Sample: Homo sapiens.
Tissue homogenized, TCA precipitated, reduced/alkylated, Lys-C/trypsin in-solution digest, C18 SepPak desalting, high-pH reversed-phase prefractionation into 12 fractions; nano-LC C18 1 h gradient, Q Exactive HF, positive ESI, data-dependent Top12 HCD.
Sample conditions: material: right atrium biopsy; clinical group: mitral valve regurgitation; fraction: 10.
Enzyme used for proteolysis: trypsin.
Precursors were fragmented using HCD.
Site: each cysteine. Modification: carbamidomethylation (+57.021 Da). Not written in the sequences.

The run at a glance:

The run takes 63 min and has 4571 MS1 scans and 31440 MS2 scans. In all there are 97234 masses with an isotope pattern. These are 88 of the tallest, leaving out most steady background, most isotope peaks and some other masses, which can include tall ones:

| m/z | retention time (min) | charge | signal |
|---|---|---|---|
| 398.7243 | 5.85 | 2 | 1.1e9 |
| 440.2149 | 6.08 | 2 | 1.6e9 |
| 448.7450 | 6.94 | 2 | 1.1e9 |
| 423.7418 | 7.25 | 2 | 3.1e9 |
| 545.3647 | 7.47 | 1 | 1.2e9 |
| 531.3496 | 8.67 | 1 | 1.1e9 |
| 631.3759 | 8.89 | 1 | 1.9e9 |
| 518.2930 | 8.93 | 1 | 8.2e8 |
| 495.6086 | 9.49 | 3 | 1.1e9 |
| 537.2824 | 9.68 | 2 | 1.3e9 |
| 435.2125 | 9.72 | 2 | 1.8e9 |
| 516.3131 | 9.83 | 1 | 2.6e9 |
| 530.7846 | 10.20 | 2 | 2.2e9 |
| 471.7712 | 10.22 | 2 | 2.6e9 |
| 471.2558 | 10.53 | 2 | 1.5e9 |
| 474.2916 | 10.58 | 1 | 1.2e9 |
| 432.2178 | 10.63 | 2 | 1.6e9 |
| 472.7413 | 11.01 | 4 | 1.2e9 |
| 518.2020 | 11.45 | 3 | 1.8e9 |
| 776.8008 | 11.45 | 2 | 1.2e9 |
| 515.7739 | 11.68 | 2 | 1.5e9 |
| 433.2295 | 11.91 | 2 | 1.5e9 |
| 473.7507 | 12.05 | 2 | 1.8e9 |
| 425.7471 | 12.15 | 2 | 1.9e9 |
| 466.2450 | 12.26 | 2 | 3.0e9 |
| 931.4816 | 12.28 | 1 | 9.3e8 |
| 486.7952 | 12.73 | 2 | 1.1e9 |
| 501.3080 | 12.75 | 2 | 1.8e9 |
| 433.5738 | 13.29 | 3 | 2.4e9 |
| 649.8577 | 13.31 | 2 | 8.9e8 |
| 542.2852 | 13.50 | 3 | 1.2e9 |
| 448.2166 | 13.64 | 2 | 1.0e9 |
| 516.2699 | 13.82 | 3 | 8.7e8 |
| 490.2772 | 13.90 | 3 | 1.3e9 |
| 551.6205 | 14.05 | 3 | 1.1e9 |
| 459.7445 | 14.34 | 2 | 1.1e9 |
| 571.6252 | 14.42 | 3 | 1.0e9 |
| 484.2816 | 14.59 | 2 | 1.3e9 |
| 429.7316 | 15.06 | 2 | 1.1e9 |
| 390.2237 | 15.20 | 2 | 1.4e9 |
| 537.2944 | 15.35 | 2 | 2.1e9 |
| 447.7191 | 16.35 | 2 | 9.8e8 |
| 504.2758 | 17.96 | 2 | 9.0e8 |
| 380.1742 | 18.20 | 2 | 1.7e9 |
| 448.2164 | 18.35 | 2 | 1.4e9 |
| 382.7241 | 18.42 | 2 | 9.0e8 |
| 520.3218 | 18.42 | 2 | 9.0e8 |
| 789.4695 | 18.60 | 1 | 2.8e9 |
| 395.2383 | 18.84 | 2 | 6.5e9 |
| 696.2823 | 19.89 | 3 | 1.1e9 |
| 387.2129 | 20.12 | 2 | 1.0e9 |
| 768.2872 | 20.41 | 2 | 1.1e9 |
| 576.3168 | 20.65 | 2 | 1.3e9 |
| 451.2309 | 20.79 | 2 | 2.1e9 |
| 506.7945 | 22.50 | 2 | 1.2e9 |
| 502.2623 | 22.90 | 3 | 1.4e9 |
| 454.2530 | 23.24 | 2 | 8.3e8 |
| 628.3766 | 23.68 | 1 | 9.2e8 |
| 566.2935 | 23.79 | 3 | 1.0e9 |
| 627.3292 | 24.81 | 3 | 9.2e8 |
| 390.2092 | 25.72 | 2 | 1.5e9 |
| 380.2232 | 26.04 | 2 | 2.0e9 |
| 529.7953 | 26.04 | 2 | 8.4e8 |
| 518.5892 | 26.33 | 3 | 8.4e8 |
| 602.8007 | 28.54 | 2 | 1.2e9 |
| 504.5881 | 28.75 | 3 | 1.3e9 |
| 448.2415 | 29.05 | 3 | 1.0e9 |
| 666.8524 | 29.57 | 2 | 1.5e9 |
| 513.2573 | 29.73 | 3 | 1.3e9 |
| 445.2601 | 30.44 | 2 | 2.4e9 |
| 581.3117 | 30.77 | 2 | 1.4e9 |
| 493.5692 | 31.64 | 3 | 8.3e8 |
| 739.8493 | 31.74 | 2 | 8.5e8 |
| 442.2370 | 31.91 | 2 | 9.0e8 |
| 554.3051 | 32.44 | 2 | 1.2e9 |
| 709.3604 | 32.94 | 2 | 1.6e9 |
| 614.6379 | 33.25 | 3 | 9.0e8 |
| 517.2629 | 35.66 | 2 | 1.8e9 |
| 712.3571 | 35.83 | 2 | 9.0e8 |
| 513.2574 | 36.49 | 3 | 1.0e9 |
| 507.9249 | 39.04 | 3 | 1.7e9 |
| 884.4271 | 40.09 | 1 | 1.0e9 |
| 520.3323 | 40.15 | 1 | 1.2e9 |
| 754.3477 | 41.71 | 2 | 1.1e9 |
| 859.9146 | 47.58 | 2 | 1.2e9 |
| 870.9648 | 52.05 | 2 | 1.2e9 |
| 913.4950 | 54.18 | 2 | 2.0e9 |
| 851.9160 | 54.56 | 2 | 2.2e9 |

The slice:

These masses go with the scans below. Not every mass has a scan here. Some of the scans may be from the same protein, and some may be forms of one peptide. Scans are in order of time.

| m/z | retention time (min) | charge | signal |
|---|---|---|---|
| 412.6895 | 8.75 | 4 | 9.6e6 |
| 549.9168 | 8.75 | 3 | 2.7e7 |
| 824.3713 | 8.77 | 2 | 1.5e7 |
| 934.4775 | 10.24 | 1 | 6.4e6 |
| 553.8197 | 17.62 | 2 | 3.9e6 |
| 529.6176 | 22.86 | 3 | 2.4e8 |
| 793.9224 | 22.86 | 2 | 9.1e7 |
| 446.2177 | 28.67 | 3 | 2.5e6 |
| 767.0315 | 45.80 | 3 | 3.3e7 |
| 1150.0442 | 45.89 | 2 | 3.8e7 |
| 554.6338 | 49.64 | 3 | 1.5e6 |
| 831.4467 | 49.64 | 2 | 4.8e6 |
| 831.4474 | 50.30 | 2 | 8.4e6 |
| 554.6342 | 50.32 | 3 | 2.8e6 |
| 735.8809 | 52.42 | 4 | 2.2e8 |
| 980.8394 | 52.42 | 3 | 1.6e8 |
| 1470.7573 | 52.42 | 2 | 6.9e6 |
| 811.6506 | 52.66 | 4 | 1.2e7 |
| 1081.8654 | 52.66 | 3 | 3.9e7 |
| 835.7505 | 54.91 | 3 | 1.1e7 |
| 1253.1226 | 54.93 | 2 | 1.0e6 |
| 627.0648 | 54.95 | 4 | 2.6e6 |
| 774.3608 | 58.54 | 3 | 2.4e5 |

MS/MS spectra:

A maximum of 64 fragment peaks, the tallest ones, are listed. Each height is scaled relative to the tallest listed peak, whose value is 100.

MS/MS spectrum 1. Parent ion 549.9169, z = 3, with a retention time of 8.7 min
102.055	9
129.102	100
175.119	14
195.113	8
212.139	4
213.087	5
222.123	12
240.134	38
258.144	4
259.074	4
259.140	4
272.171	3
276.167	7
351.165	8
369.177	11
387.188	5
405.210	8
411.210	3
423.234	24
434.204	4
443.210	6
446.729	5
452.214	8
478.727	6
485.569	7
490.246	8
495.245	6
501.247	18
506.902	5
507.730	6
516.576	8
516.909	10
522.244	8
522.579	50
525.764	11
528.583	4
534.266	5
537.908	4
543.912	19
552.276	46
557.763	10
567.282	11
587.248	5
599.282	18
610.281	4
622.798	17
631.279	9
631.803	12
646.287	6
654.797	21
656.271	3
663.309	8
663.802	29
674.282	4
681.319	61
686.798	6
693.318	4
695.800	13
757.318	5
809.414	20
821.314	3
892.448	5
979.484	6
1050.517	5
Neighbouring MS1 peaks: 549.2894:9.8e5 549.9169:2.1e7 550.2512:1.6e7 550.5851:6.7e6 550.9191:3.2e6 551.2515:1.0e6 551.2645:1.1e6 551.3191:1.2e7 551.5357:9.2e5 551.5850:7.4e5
Proposed peptides:
  EKEM[+15.9949]ASM[+15.9949]KEEFTR, secure, 99%
From: Myosin-7 (MYH7, P12883)
Assigned peaks:
102.055	9	a1
129.102	100	unknown
175.119	14	y1
195.113	8	unknown
212.139	4	unknown
213.087	5	unknown
222.123	12	unknown
240.134	38	b2-H2O
258.144	4	b2
259.074	4	unknown
259.140	4	y2-NH3
272.171	3	unknown
276.167	7	y2
351.165	8	unknown
369.177	11	b3-H2O
387.188	5	b3
405.210	8	y6^2
411.210	3	unknown
423.234	24	y3
434.204	4	internal ASM[+15.9949]K
443.210	6	unknown
446.729	5	y7-CH4SO^2
452.214	8	unknown
478.727	6	y7^2
485.569	7	unknown
490.246	8	y8-CH4SO^2
495.245	6	unknown
501.247	18	unknown
506.902	5	y12^3
507.730	6	unknown
516.576	8	unknown
516.909	10	unknown
522.244	8	y8^2
522.579	50	unknown
525.764	11	y9-CH4SO^2
528.583	4	prec-CH4SO^3
534.266	5	y4-H2O
537.908	4	unknown
543.912	19	prec-H2O^3
552.276	46	y4
557.763	10	y9^2
567.282	11	unknown
587.248	5	b5-H2O
599.282	18	y10-CH4SO^2
610.281	4	unknown
622.798	17	unknown
631.279	9	y10^2
631.803	12	unknown
646.287	6	unknown
654.797	21	unknown
656.271	3	unknown
663.309	8	y5-H2O
663.802	29	y11-CH4SO^2
674.282	4	b6-H2O
681.319	61	y5
686.798	6	unknown
693.318	4	unknown
695.800	13	y11^2
757.318	5	unknown
809.414	20	y6
821.314	3	b7-H2O
892.448	5	y7-CH4SO
979.484	6	y8-CH4SO
1050.517	5	y9-CH4SO

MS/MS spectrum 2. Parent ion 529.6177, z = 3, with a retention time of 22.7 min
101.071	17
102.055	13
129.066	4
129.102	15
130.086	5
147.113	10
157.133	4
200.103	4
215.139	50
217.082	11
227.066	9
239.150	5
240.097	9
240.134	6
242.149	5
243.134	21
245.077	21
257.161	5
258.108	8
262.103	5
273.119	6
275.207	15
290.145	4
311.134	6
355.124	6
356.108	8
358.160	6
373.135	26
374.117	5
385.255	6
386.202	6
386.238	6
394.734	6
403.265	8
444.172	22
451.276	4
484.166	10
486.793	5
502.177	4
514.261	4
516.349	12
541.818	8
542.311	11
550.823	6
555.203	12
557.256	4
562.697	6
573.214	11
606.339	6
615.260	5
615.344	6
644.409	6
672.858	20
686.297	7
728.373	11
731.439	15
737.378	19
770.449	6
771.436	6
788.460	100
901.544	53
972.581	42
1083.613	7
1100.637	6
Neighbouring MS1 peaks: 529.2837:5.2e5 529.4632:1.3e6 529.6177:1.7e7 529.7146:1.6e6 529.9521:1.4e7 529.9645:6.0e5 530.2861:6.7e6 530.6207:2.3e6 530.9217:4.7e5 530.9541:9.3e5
Proposed peptides:
  IEDEQALGSQLQKK, secure, 99%
From: Myosin-7 (MYH7, P12883)
Assigned peaks:
101.071	17	imm. Q
102.055	13	imm. E
129.066	4	unknown
129.102	15	y1-H2O
130.086	5	y1-NH3
147.113	10	y1
157.133	4	unknown
200.103	4	internal QA
215.139	50	a2
217.082	11	internal ED-CO
227.066	9	internal ED-H2O
239.150	5	unknown
240.097	9	internal EQ-H2O
240.134	6	unknown
242.149	5	internal QL
243.134	21	b2
245.077	21	internal ED
257.161	5	internal QK
258.108	8	internal EQ
262.103	5	unknown
273.119	6	internal GSQ
275.207	15	y2
290.145	4	unknown
311.134	6	unknown
355.124	6	internal DEQ-H2O
356.108	8	internal EDE-H2O
358.160	6	b3
373.135	26	internal DEQ
374.117	5	internal EDE
385.255	6	y3-H2O
386.202	6	internal LGSQ
386.238	6	y3-NH3
394.734	6	y7^2
403.265	8	y3
444.172	22	internal DEQA
451.276	4	y8^2
484.166	10	unknown
486.793	5	y9^2
502.177	4	internal EDEQ
514.261	4	unknown
516.349	12	y4
541.818	8	y10-H2O^2
542.311	11	y10-NH3^2
550.823	6	y10^2
555.203	12	unknown
557.256	4	unknown
562.697	6	unknown
573.214	11	unknown
606.339	6	y11-H2O^2
615.260	5	b5
615.344	6	y11^2
644.409	6	y5
672.858	20	y12^2
686.297	7	b6
728.373	11	y13-H2O^2
731.439	15	y6
737.378	19	y13^2
770.449	6	y7-H2O
771.436	6	y7-NH3
788.460	100	y7
901.544	53	y8
972.581	42	y9
1083.613	7	y10-NH3
1100.637	6	y10

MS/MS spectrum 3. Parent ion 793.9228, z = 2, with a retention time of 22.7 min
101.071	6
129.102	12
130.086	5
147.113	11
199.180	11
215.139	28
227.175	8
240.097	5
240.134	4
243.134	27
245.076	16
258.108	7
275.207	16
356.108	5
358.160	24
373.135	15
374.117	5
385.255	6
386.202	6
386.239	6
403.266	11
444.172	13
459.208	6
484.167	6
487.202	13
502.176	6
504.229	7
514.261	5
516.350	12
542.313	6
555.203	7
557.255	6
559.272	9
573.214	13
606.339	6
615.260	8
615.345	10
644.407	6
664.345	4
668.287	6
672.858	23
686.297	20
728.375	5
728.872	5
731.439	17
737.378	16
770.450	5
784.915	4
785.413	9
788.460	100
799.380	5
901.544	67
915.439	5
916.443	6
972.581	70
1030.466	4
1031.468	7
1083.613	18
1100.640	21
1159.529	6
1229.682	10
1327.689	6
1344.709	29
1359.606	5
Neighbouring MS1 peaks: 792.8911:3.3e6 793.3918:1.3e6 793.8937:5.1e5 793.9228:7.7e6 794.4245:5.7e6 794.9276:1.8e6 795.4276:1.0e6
The same neutral mass as scan 2, in a different charge state and at about the same time. Shared peaks include that scan's y6, y7, y8, y9, y10, y11^2, y12^2 and y13^2.
Proposed peptides:
  IEDEQALGSQLQKK, secure, 99%
From: Myosin-7 (MYH7, P12883)
Assigned peaks:
101.071	6	imm. Q
129.102	12	y1-H2O
130.086	5	y1-NH3
147.113	11	y1
199.180	11	unknown
215.139	28	a2
227.175	8	unknown
240.097	5	internal EQ-H2O
240.134	4	unknown
243.134	27	b2
245.076	16	internal ED
258.108	7	internal EQ
275.207	16	y2
356.108	5	internal EDE-H2O
358.160	24	b3
373.135	15	internal DEQ
374.117	5	internal EDE
385.255	6	y3-H2O
386.202	6	internal LGSQ
386.239	6	y3-NH3
403.266	11	y3
444.172	13	internal DEQA
459.208	6	a4
484.167	6	unknown
487.202	13	b4
502.176	6	internal EDEQ
504.229	7	unknown
514.261	5	unknown
516.350	12	y4
542.313	6	y10-NH3^2
555.203	7	unknown
557.255	6	unknown
559.272	9	unknown
573.214	13	unknown
606.339	6	y11-H2O^2
615.260	8	b5
615.345	10	y11^2
644.407	6	y5
664.345	4	y12-NH3^2
668.287	6	b6-H2O
672.858	23	y12^2
686.297	20	b6
728.375	5	y13-H2O^2
728.872	5	y13-NH3^2
731.439	17	y6
737.378	16	y13^2
770.450	5	y7-H2O
784.915	4	prec-H2O^2
785.413	9	prec-NH3^2
788.460	100	y7
799.380	5	b7
901.544	67	y8
915.439	5	unknown
916.443	6	unknown
972.581	70	y9
1030.466	4	unknown
1031.468	7	unknown
1083.613	18	y10-NH3
1100.640	21	y10
1159.529	6	unknown
1229.682	10	y11
1327.689	6	y12-NH3
1344.709	29	y12
1359.606	5	unknown

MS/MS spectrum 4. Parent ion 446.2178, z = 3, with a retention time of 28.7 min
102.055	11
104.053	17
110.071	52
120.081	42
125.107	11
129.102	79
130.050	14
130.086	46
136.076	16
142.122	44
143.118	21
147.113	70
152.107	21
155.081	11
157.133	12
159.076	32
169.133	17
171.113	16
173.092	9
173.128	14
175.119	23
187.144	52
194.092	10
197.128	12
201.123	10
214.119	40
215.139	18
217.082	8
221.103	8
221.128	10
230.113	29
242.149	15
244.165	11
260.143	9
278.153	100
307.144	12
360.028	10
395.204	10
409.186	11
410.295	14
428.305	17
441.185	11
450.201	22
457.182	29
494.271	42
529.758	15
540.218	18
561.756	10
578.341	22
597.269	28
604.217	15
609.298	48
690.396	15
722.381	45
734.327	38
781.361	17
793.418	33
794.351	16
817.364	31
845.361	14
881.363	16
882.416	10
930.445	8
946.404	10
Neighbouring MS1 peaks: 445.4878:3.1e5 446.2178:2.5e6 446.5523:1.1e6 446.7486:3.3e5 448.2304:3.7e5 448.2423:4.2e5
Proposed peptides:
  LTGAIM[+15.9949]HFGN[+0.9840]MK, secure, 98%
From: Myosin-7 (MYH7, P12883) (or a close relative)
Assigned peaks:
102.055	11	unknown
104.053	17	imm. M
110.071	52	imm. H
120.081	42	imm. F
125.107	11	unknown
129.102	79	y1-H2O
130.050	14	unknown
130.086	46	y1-NH3
136.076	16	unknown
142.122	44	unknown
143.118	21	unknown
147.113	70	y1
152.107	21	unknown
155.081	11	unknown
157.133	12	unknown
159.076	32	unknown
169.133	17	unknown
171.113	16	unknown
173.092	9	unknown
173.128	14	unknown
175.119	23	unknown
187.144	52	a2
194.092	10	unknown
197.128	12	b2-H2O
201.123	10	unknown
214.119	40	unknown
215.139	18	b2
217.082	8	unknown
221.103	8	unknown
221.128	10	unknown
230.113	29	internal TGA
242.149	15	internal GAI
244.165	11	a3
260.143	9	y2-H2O
278.153	100	y2
307.144	12	unknown
360.028	10	unknown
395.204	10	unknown
409.186	11	y7-CH4SO^2
410.295	14	unknown
428.305	17	unknown
441.185	11	y7^2
450.201	22	y4
457.182	29	internal HFGN[+0.9840]
494.271	42	unknown
529.758	15	y10-CH4SO^2
540.218	18	unknown
561.756	10	y10^2
578.341	22	unknown
597.269	28	y5
604.217	15	unknown
609.298	48	unknown
690.396	15	unknown
722.381	45	unknown
734.327	38	y6
781.361	17	unknown
793.418	33	unknown
794.351	16	unknown
817.364	31	y7-CH4SO
845.361	14	unknown
881.363	16	y7
882.416	10	unknown
930.445	8	y8-CH4SO
946.404	10	unknown

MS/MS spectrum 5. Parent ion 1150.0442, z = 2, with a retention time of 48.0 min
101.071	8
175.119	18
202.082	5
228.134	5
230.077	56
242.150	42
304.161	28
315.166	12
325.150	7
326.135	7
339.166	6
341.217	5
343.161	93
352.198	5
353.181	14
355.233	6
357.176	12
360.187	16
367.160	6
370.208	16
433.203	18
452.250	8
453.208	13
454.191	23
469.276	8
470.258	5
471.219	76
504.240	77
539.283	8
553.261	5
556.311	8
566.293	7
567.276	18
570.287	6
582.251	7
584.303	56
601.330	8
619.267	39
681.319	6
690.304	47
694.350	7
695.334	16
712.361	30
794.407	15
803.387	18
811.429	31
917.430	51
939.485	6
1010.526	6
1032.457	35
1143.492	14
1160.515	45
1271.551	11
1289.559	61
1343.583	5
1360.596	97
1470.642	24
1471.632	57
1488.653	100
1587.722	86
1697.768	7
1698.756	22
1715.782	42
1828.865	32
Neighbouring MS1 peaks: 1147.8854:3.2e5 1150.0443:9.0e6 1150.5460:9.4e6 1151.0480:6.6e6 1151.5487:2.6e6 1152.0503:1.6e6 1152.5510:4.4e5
Proposed peptides:
  NDLQLQVQAEQDNLADAEER, secure, 99%
From: Myosin-7 (MYH7, P12883)
Assigned peaks:
101.071	8	imm. Q
175.119	18	y1
202.082	5	a2
228.134	5	internal QV
230.077	56	b2
242.150	42	internal LQ
304.161	28	y2
315.166	12	a3
325.150	7	b3-H2O
326.135	7	b3-NH3
339.166	6	unknown
341.217	5	internal LQV
343.161	93	b3
352.198	5	unknown
353.181	14	unknown
355.233	6	internal LQL
357.176	12	internal DLQ
360.187	16	unknown
367.160	6	unknown
370.208	16	internal QLQ
433.203	18	y3
452.250	8	unknown
453.208	13	b4-H2O
454.191	23	b4-NH3
469.276	8	internal QLQV
470.258	5	internal DLQL
471.219	76	b4
504.240	77	y4
539.283	8	unknown
553.261	5	unknown
556.311	8	a5
566.293	7	b5-H2O
567.276	18	b5-NH3
570.287	6	unknown
582.251	7	unknown
584.303	56	b5
601.330	8	unknown
619.267	39	y5
681.319	6	unknown
690.304	47	y6
694.350	7	b6-H2O
695.334	16	b6-NH3
712.361	30	b6
794.407	15	b7-NH3
803.387	18	y7
811.429	31	b7
917.430	51	y8
939.485	6	b8
1010.526	6	b9
1032.457	35	y9
1143.492	14	y10-NH3
1160.515	45	y10
1271.551	11	y11-H2O
1289.559	61	y11
1343.583	5	unknown
1360.596	97	y12
1470.642	24	y13-H2O
1471.632	57	y13-NH3
1488.653	100	y13
1587.722	86	y14
1697.768	7	y15-H2O
1698.756	22	y15-NH3
1715.782	42	y15
1828.865	32	y16

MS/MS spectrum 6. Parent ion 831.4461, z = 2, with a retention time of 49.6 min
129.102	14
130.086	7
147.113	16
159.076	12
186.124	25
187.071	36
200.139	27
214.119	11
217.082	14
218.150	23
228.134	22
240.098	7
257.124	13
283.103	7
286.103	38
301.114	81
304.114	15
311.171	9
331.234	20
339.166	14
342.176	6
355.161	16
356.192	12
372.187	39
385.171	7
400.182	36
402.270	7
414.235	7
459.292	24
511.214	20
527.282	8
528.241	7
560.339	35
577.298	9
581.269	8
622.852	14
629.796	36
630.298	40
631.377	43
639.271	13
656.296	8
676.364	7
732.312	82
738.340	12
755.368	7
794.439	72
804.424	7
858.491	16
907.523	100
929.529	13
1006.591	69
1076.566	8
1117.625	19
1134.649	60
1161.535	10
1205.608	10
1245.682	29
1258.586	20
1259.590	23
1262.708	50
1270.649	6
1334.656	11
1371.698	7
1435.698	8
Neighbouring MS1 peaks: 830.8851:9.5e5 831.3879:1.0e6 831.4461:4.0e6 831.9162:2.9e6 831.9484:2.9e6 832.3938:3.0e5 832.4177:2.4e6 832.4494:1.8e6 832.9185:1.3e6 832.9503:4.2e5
Proposed peptides:
  GQ[+0.9840]NVQQVIYATGALAK, probable, 95%
From: Myosin-7 (MYH7, P12883)
Assigned peaks:
129.102	14	y1-H2O
130.086	7	y1-NH3
147.113	16	y1
159.076	12	a2
186.124	25	internal NV-CO
187.071	36	b2
200.139	27	y2-H2O
214.119	11	internal NV
217.082	14	unknown
218.150	23	y2
228.134	22	internal VQ
240.098	7	unknown
257.124	13	internal QQ
283.103	7	b3-H2O
286.103	38	unknown
301.114	81	b3
304.114	15	unknown
311.171	9	unknown
331.234	20	y3
339.166	14	unknown
342.176	6	internal NVQ
355.161	16	unknown
356.192	12	internal VQQ
372.187	39	a4
385.171	7	unknown
400.182	36	b4
402.270	7	y4
414.235	7	unknown
459.292	24	y5
511.214	20	b5-NH3
527.282	8	unknown
528.241	7	b5
560.339	35	y6
577.298	9	unknown
581.269	8	unknown
622.852	14	y12-H2O^2
629.796	36	unknown
630.298	40	unknown
631.377	43	y7
639.271	13	b6-NH3
656.296	8	b6
676.364	7	unknown
732.312	82	unknown
738.340	12	b7-NH3
755.368	7	b7
794.439	72	y8
804.424	7	unknown
858.491	16	unknown
907.523	100	y9
929.529	13	unknown
1006.591	69	y10
1076.566	8	unknown
1117.625	19	y11-NH3
1134.649	60	y11
1161.535	10	unknown
1205.608	10	unknown
1245.682	29	y12-NH3
1258.586	20	unknown
1259.590	23	unknown
1262.708	50	y12
1270.649	6	unknown
1334.656	11	unknown
1371.698	7	unknown
1435.698	8	unknown

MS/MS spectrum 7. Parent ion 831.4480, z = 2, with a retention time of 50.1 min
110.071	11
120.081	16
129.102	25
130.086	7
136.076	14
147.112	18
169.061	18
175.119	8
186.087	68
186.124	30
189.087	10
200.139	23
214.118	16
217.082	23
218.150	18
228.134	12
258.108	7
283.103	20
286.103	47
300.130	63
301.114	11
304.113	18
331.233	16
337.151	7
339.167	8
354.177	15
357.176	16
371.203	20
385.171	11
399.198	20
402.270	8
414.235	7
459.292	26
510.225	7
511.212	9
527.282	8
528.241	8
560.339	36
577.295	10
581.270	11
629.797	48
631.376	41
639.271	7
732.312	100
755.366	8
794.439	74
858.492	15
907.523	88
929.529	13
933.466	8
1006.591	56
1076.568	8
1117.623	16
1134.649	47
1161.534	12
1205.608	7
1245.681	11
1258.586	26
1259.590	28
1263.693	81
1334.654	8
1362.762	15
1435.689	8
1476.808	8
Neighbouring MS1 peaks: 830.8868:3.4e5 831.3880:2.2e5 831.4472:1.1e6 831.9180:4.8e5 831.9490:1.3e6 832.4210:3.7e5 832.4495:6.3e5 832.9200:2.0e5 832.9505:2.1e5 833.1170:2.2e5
Same precursor as scan 6. A modification may sit on another residue here, which would move the fragments between the two sites. The peaks in common include that scan's y4, y5, y6, y7, y8, y9, y10 and y11.
Proposed peptides:
  GQNVQ[+0.9840]QVIYATGALAK, secure, 99%
From: Myosin-7 (MYH7, P12883)
Assigned peaks:
110.071	11	unknown
120.081	16	unknown
129.102	25	y1-H2O
130.086	7	y1-NH3
136.076	14	imm. Y
147.112	18	y1
169.061	18	b2-NH3
175.119	8	unknown
186.087	68	b2
186.124	30	internal NV-CO
189.087	10	unknown
200.139	23	y2-H2O
214.118	16	internal NV
217.082	23	unknown
218.150	18	y2
228.134	12	internal QV
258.108	7	internal Q[+0.9840]Q
283.103	20	b3-NH3
286.103	47	unknown
300.130	63	b3
301.114	11	unknown
304.113	18	unknown
331.233	16	y3
337.151	7	unknown
339.167	8	unknown
354.177	15	unknown
357.176	16	internal VQ[+0.9840]Q
371.203	20	a4
385.171	11	unknown
399.198	20	b4
402.270	8	y4
414.235	7	unknown
459.292	26	y5
510.225	7	b5-H2O
511.212	9	b5-NH3
527.282	8	unknown
528.241	8	b5
560.339	36	y6
577.295	10	unknown
581.270	11	unknown
629.797	48	unknown
631.376	41	y7
639.271	7	b6-NH3
732.312	100	unknown
755.366	8	b7
794.439	74	y8
858.492	15	unknown
907.523	88	y9
929.529	13	unknown
933.466	8	unknown
1006.591	56	y10
1076.568	8	unknown
1117.623	16	y11-NH3
1134.649	47	y11
1161.534	12	unknown
1205.608	7	unknown
1245.681	11	y12-H2O
1258.586	26	unknown
1259.590	28	unknown
1263.693	81	y12
1334.654	8	unknown
1362.762	15	y13
1435.689	8	unknown
1476.808	8	y14

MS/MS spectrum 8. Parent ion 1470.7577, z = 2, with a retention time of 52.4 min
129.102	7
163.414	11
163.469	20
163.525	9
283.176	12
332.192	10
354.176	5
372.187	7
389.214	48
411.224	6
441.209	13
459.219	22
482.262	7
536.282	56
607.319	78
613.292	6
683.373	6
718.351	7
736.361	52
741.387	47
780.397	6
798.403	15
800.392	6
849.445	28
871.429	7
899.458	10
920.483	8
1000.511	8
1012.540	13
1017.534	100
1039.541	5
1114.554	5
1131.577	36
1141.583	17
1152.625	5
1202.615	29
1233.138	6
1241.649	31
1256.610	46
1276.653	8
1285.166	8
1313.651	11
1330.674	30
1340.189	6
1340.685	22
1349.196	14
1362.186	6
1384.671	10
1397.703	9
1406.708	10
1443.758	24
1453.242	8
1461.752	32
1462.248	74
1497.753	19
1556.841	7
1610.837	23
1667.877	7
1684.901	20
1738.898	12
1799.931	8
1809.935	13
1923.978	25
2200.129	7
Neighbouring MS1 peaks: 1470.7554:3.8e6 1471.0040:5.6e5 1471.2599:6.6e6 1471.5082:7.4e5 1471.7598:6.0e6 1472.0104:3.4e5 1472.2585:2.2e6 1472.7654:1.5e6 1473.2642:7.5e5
Proposed peptides:
  KDQSPGKGTLEDQIIQANPALEAFGNAK, secure, 99%
From: Myosin-7 (MYH7, P12883)
Assigned peaks:
129.102	7	y1-H2O
163.414	11	unknown
163.469	20	unknown
163.525	9	unknown
283.176	12	internal PGK
332.192	10	y3
354.176	5	b3-H2O
372.187	7	b3
389.214	48	y4
411.224	6	internal PALE
441.209	13	b4-H2O
459.219	22	b4
482.262	7	internal PALEA
536.282	56	y5
607.319	78	y6
613.292	6	b6
683.373	6	unknown
718.351	7	y7-H2O
736.361	52	y7
741.387	47	b7
780.397	6	b8-H2O
798.403	15	b8
800.392	6	unknown
849.445	28	y8
871.429	7	unknown
899.458	10	b9
920.483	8	y9
1000.511	8	y10-NH3
1012.540	13	b10
1017.534	100	y10
1039.541	5	unknown
1114.554	5	y11-NH3
1131.577	36	y11
1141.583	17	b11
1152.625	5	unknown
1202.615	29	y12
1233.138	6	y24-NH3^2
1241.649	31	y24^2
1256.610	46	b12
1276.653	8	b24^2
1285.166	8	y25^2
1313.651	11	y13-NH3
1330.674	30	y13
1340.189	6	y26-H2O^2
1340.685	22	y26-NH3^2
1349.196	14	y26^2
1362.186	6	b26^2
1384.671	10	b13
1397.703	9	b27^2
1406.708	10	y27^2
1443.758	24	y14
1453.242	8	unknown
1461.752	32	prec-H2O^2
1462.248	74	prec-NH3^2
1497.753	19	b14
1556.841	7	y15
1610.837	23	b15
1667.877	7	y16-NH3
1684.901	20	y16
1738.898	12	b16
1799.931	8	y17
1809.935	13	b17
1923.978	25	b18
2200.129	7	y21

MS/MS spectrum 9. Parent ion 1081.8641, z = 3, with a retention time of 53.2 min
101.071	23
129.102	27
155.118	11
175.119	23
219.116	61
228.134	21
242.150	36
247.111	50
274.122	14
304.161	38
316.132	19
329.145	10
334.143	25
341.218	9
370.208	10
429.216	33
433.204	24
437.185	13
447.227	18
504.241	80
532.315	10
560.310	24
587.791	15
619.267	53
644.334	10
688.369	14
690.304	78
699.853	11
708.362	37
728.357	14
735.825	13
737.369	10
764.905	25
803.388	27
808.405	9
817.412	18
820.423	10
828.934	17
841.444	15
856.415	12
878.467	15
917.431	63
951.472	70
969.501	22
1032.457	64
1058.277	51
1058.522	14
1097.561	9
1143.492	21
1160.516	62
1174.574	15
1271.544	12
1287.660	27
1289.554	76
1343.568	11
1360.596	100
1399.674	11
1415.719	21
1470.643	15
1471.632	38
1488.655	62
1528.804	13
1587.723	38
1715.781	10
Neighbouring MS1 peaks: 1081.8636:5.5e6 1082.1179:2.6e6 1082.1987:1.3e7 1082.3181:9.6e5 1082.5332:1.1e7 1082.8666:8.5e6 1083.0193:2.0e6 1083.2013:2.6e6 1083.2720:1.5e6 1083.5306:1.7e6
Relative to scan 5, the neutral mass is about 944.50 Da heavier. The peaks in common include that scan's y8, y9, y10, y11, y12, y13, y14 and y15. Shifted by that mass: that scan's b2 to 1174.574 (b10 here), b3 to 1287.660 (b11 here), b4 to 1415.719 (b12 here), b5 to 1528.804 (b13 here).
Proposed peptides:
  M[+15.9949]VSLLQEKNDLQLQVQAEQDNLADAEER, secure, 99%
From: Myosin-7 (MYH7, P12883)
Assigned peaks:
101.071	23	imm. Q
129.102	27	unknown
155.118	11	unknown
175.119	23	y1
219.116	61	a2
228.134	21	internal QV
242.150	36	internal LQ
247.111	50	b2
274.122	14	unknown
304.161	38	y2
316.132	19	b3-H2O
329.145	10	internal QAE
334.143	25	b3
341.218	9	internal LQV
370.208	10	internal QLQ
429.216	33	b4-H2O
433.204	24	y3
437.185	13	unknown
447.227	18	b4
504.241	80	y4
532.315	10	a5
560.310	24	b5
587.791	15	b10^2
619.267	53	y5
644.334	10	b11^2
688.369	14	b6
690.304	78	y6
699.853	11	b12-NH3^2
708.362	37	b12^2
728.357	14	unknown
735.825	13	y13-H2O^2
737.369	10	unknown
764.905	25	b13^2
803.388	27	y7
808.405	9	unknown
817.412	18	b7
820.423	10	b14-NH3^2
828.934	17	b14^2
841.444	15	unknown
856.415	12	unknown
878.467	15	b15^2
917.431	63	y8
951.472	70	unknown
969.501	22	b17-NH3^2
1032.457	64	y9
1058.277	51	unknown
1058.522	14	unknown
1097.561	9	b19-H2O^2
1143.492	21	y10-NH3
1160.516	62	y10
1174.574	15	b10
1271.544	12	y11-H2O
1287.660	27	b11
1289.554	76	y11
1343.568	11	y12-NH3
1360.596	100	y12
1399.674	11	unknown
1415.719	21	b12
1470.643	15	y13-H2O
1471.632	38	y13-NH3
1488.655	62	y13
1528.804	13	b13
1587.723	38	y14
1715.781	10	y15

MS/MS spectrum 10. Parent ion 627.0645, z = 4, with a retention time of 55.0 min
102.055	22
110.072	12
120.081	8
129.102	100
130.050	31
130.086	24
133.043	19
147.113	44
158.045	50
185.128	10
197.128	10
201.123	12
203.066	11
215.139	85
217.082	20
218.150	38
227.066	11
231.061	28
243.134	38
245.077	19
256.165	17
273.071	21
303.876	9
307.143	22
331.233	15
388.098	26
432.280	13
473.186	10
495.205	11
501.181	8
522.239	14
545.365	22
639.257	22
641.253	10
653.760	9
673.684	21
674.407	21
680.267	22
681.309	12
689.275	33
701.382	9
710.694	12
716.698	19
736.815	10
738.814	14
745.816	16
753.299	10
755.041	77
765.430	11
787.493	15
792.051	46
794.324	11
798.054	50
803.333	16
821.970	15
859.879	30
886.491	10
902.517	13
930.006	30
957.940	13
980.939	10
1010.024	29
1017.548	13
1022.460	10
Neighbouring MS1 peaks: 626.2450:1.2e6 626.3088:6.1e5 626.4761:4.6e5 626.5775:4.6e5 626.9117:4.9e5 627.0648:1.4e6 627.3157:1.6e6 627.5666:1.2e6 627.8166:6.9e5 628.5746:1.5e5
Proposed peptides:
  LEDECSELKRDIDDLELTLAK, secure, 99%
From: Myosin-7 (MYH7, P12883)
Assigned peaks:
102.055	22	imm. E
110.072	12	unknown
120.081	8	unknown
129.102	100	y1-H2O
130.050	31	unknown
130.086	24	y1-NH3
133.043	19	imm. C(cam)
147.113	44	y1
158.045	50	unknown
185.128	10	internal LA
197.128	10	unknown
201.123	12	y2-NH3
203.066	11	internal DD-CO
215.139	85	a2
217.082	20	internal SE
218.150	38	y2
227.066	11	internal ED-H2O
231.061	28	internal DD
243.134	38	b2
245.077	19	internal ED
256.165	17	unknown
273.071	21	unknown
303.876	9	unknown
307.143	22	unknown
331.233	15	y3
388.098	26	unknown
432.280	13	y4
473.186	10	internal DDLE
495.205	11	unknown
501.181	8	unknown
522.239	14	unknown
545.365	22	y5
639.257	22	unknown
641.253	10	unknown
653.760	9	unknown
673.684	21	y17^3
674.407	21	y6
680.267	22	unknown
681.309	12	unknown
689.275	33	unknown
701.382	9	y12^2
710.694	12	unknown
716.698	19	y18^3
736.815	10	unknown
738.814	14	unknown
745.816	16	unknown
753.299	10	unknown
755.041	77	y19^3
765.430	11	y13^2
787.493	15	y7
792.051	46	unknown
794.324	11	unknown
798.054	50	y20^3
803.333	16	unknown
821.970	15	y14^2
859.879	30	b14^2
886.491	10	y15^2
902.517	13	y8
930.006	30	y16^2
957.940	13	unknown
980.939	10	b16^2
1010.024	29	y17^2
1017.548	13	y9
1022.460	10	unknown

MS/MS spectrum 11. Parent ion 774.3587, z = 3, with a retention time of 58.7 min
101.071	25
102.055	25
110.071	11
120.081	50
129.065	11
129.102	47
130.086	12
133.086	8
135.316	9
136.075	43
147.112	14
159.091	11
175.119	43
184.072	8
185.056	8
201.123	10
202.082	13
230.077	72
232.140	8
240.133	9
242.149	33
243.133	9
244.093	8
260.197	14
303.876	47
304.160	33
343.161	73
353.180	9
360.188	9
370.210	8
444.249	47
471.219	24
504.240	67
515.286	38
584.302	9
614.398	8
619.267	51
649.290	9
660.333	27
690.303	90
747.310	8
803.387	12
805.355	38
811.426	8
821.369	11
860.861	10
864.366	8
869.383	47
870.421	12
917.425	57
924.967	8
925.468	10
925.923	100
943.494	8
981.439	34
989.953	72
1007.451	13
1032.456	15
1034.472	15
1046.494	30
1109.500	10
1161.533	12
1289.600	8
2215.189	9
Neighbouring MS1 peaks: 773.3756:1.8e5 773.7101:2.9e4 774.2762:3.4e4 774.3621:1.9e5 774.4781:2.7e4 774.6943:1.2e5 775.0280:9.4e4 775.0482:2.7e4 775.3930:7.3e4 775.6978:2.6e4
Compared with scan 5, this peptide measures about 21.98 Da heavier. Recurring here: that scan's y1, y2, y4, y5, y6, y7, y8 and y9.
Proposed peptides:
  NDLQLQVQAEQDNLADAEER, carrying a sodium ion in place of a proton (+21.982 Da) at an undetermined site, probable, 90%
From: Myosin-7 (MYH7, P12883)
Assigned peaks:
101.071	25	imm. Q
102.055	25	imm. E
110.071	11	unknown
120.081	50	unknown
129.065	11	unknown
129.102	47	unknown
130.086	12	unknown
133.086	8	unknown
135.316	9	unknown
136.075	43	unknown
147.112	14	unknown
159.091	11	unknown
175.119	43	y1
184.072	8	unknown
185.056	8	unknown
201.123	10	unknown
202.082	13	a2
230.077	72	b2
232.140	8	unknown
240.133	9	unknown
242.149	33	internal LQ
243.133	9	unknown
244.093	8	internal QD
260.197	14	unknown
303.876	47	unknown
304.160	33	y2
343.161	73	b3
353.180	9	unknown
360.188	9	unknown
370.210	8	internal QLQ
444.249	47	unknown
471.219	24	b4
504.240	67	y4
515.286	38	unknown
584.302	9	b5
614.398	8	unknown
619.267	51	y5
649.290	9	unknown
660.333	27	unknown
690.303	90	y6
747.310	8	y13-NH3^2
803.387	12	y7
805.355	38	y14^2
811.426	8	b7
821.369	11	unknown
860.861	10	y15-NH3^2
864.366	8	unknown
869.383	47	y15^2
870.421	12	unknown
917.425	57	y8
924.967	8	unknown
925.468	10	unknown
925.923	100	y16^2
943.494	8	unknown
981.439	34	y17-NH3^2
989.953	72	y17^2
1007.451	13	unknown
1032.456	15	y9
1034.472	15	unknown
1046.494	30	y18^2
1109.500	10	unknown
1161.533	12	unknown
1289.600	8	b11
2215.189	9	unknown

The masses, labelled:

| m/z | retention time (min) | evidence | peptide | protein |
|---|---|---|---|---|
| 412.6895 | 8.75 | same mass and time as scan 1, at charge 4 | EKEM[+15.9949]ASM[+15.9949]KEEFTR | MYH7 |
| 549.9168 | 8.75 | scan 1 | EKEM[+15.9949]ASM[+15.9949]KEEFTR | MYH7 |
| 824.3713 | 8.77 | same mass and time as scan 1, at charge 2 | EKEM[+15.9949]ASM[+15.9949]KEEFTR | MYH7 |
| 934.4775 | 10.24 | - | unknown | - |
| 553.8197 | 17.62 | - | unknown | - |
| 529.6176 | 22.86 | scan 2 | IEDEQALGSQLQKK | MYH7 |
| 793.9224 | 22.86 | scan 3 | IEDEQALGSQLQKK | MYH7 |
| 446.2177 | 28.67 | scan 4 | LTGAIM[+15.9949]HFGN[+0.9840]MK | MYH7 (or a close relative) |
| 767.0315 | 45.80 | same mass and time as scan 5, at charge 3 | NDLQLQVQAEQDNLADAEER | MYH7 |
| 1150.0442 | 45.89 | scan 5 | NDLQLQVQAEQDNLADAEER | MYH7 |
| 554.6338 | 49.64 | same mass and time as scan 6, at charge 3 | GQ[+0.9840]NVQQVIYATGALAK | MYH7 |
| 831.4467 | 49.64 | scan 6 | GQ[+0.9840]NVQQVIYATGALAK | MYH7 |
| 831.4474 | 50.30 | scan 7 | GQNVQ[+0.9840]QVIYATGALAK | MYH7 |
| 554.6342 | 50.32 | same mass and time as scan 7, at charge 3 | GQNVQ[+0.9840]QVIYATGALAK | MYH7 |
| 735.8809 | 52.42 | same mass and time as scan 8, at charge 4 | KDQSPGKGTLEDQIIQANPALEAFGNAK | MYH7 |
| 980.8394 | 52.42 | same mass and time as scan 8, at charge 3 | KDQSPGKGTLEDQIIQANPALEAFGNAK | MYH7 |
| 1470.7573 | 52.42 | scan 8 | KDQSPGKGTLEDQIIQANPALEAFGNAK | MYH7 |
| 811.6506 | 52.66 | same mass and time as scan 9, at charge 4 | M[+15.9949]VSLLQEKNDLQLQVQAEQDNLADAEER | MYH7 |
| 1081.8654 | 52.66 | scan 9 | M[+15.9949]VSLLQEKNDLQLQVQAEQDNLADAEER | MYH7 |
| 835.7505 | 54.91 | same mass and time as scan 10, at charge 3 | LEDECSELKRDIDDLELTLAK | MYH7 |
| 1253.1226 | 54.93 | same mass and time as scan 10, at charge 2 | LEDECSELKRDIDDLELTLAK | MYH7 |
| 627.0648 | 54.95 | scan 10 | LEDECSELKRDIDDLELTLAK | MYH7 |
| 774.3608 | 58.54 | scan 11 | NDLQLQVQAEQDNLADAEER with a sodium ion in place of a proton (+21.982 Da) (unlocalised) | MYH7 |

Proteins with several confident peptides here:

- Scans 1, 2, 3, 4, 5, 6, 7, 8, 9, 10 and 11: 8 peptides of Myosin-7 (MYH7, P12883). These scans cover residues 207-234, 352-363, 414-429, 846-858, 877-904, 943-963 and 1094-1107 of its 1935 residues. 1 of the peptides could also come from a close relative.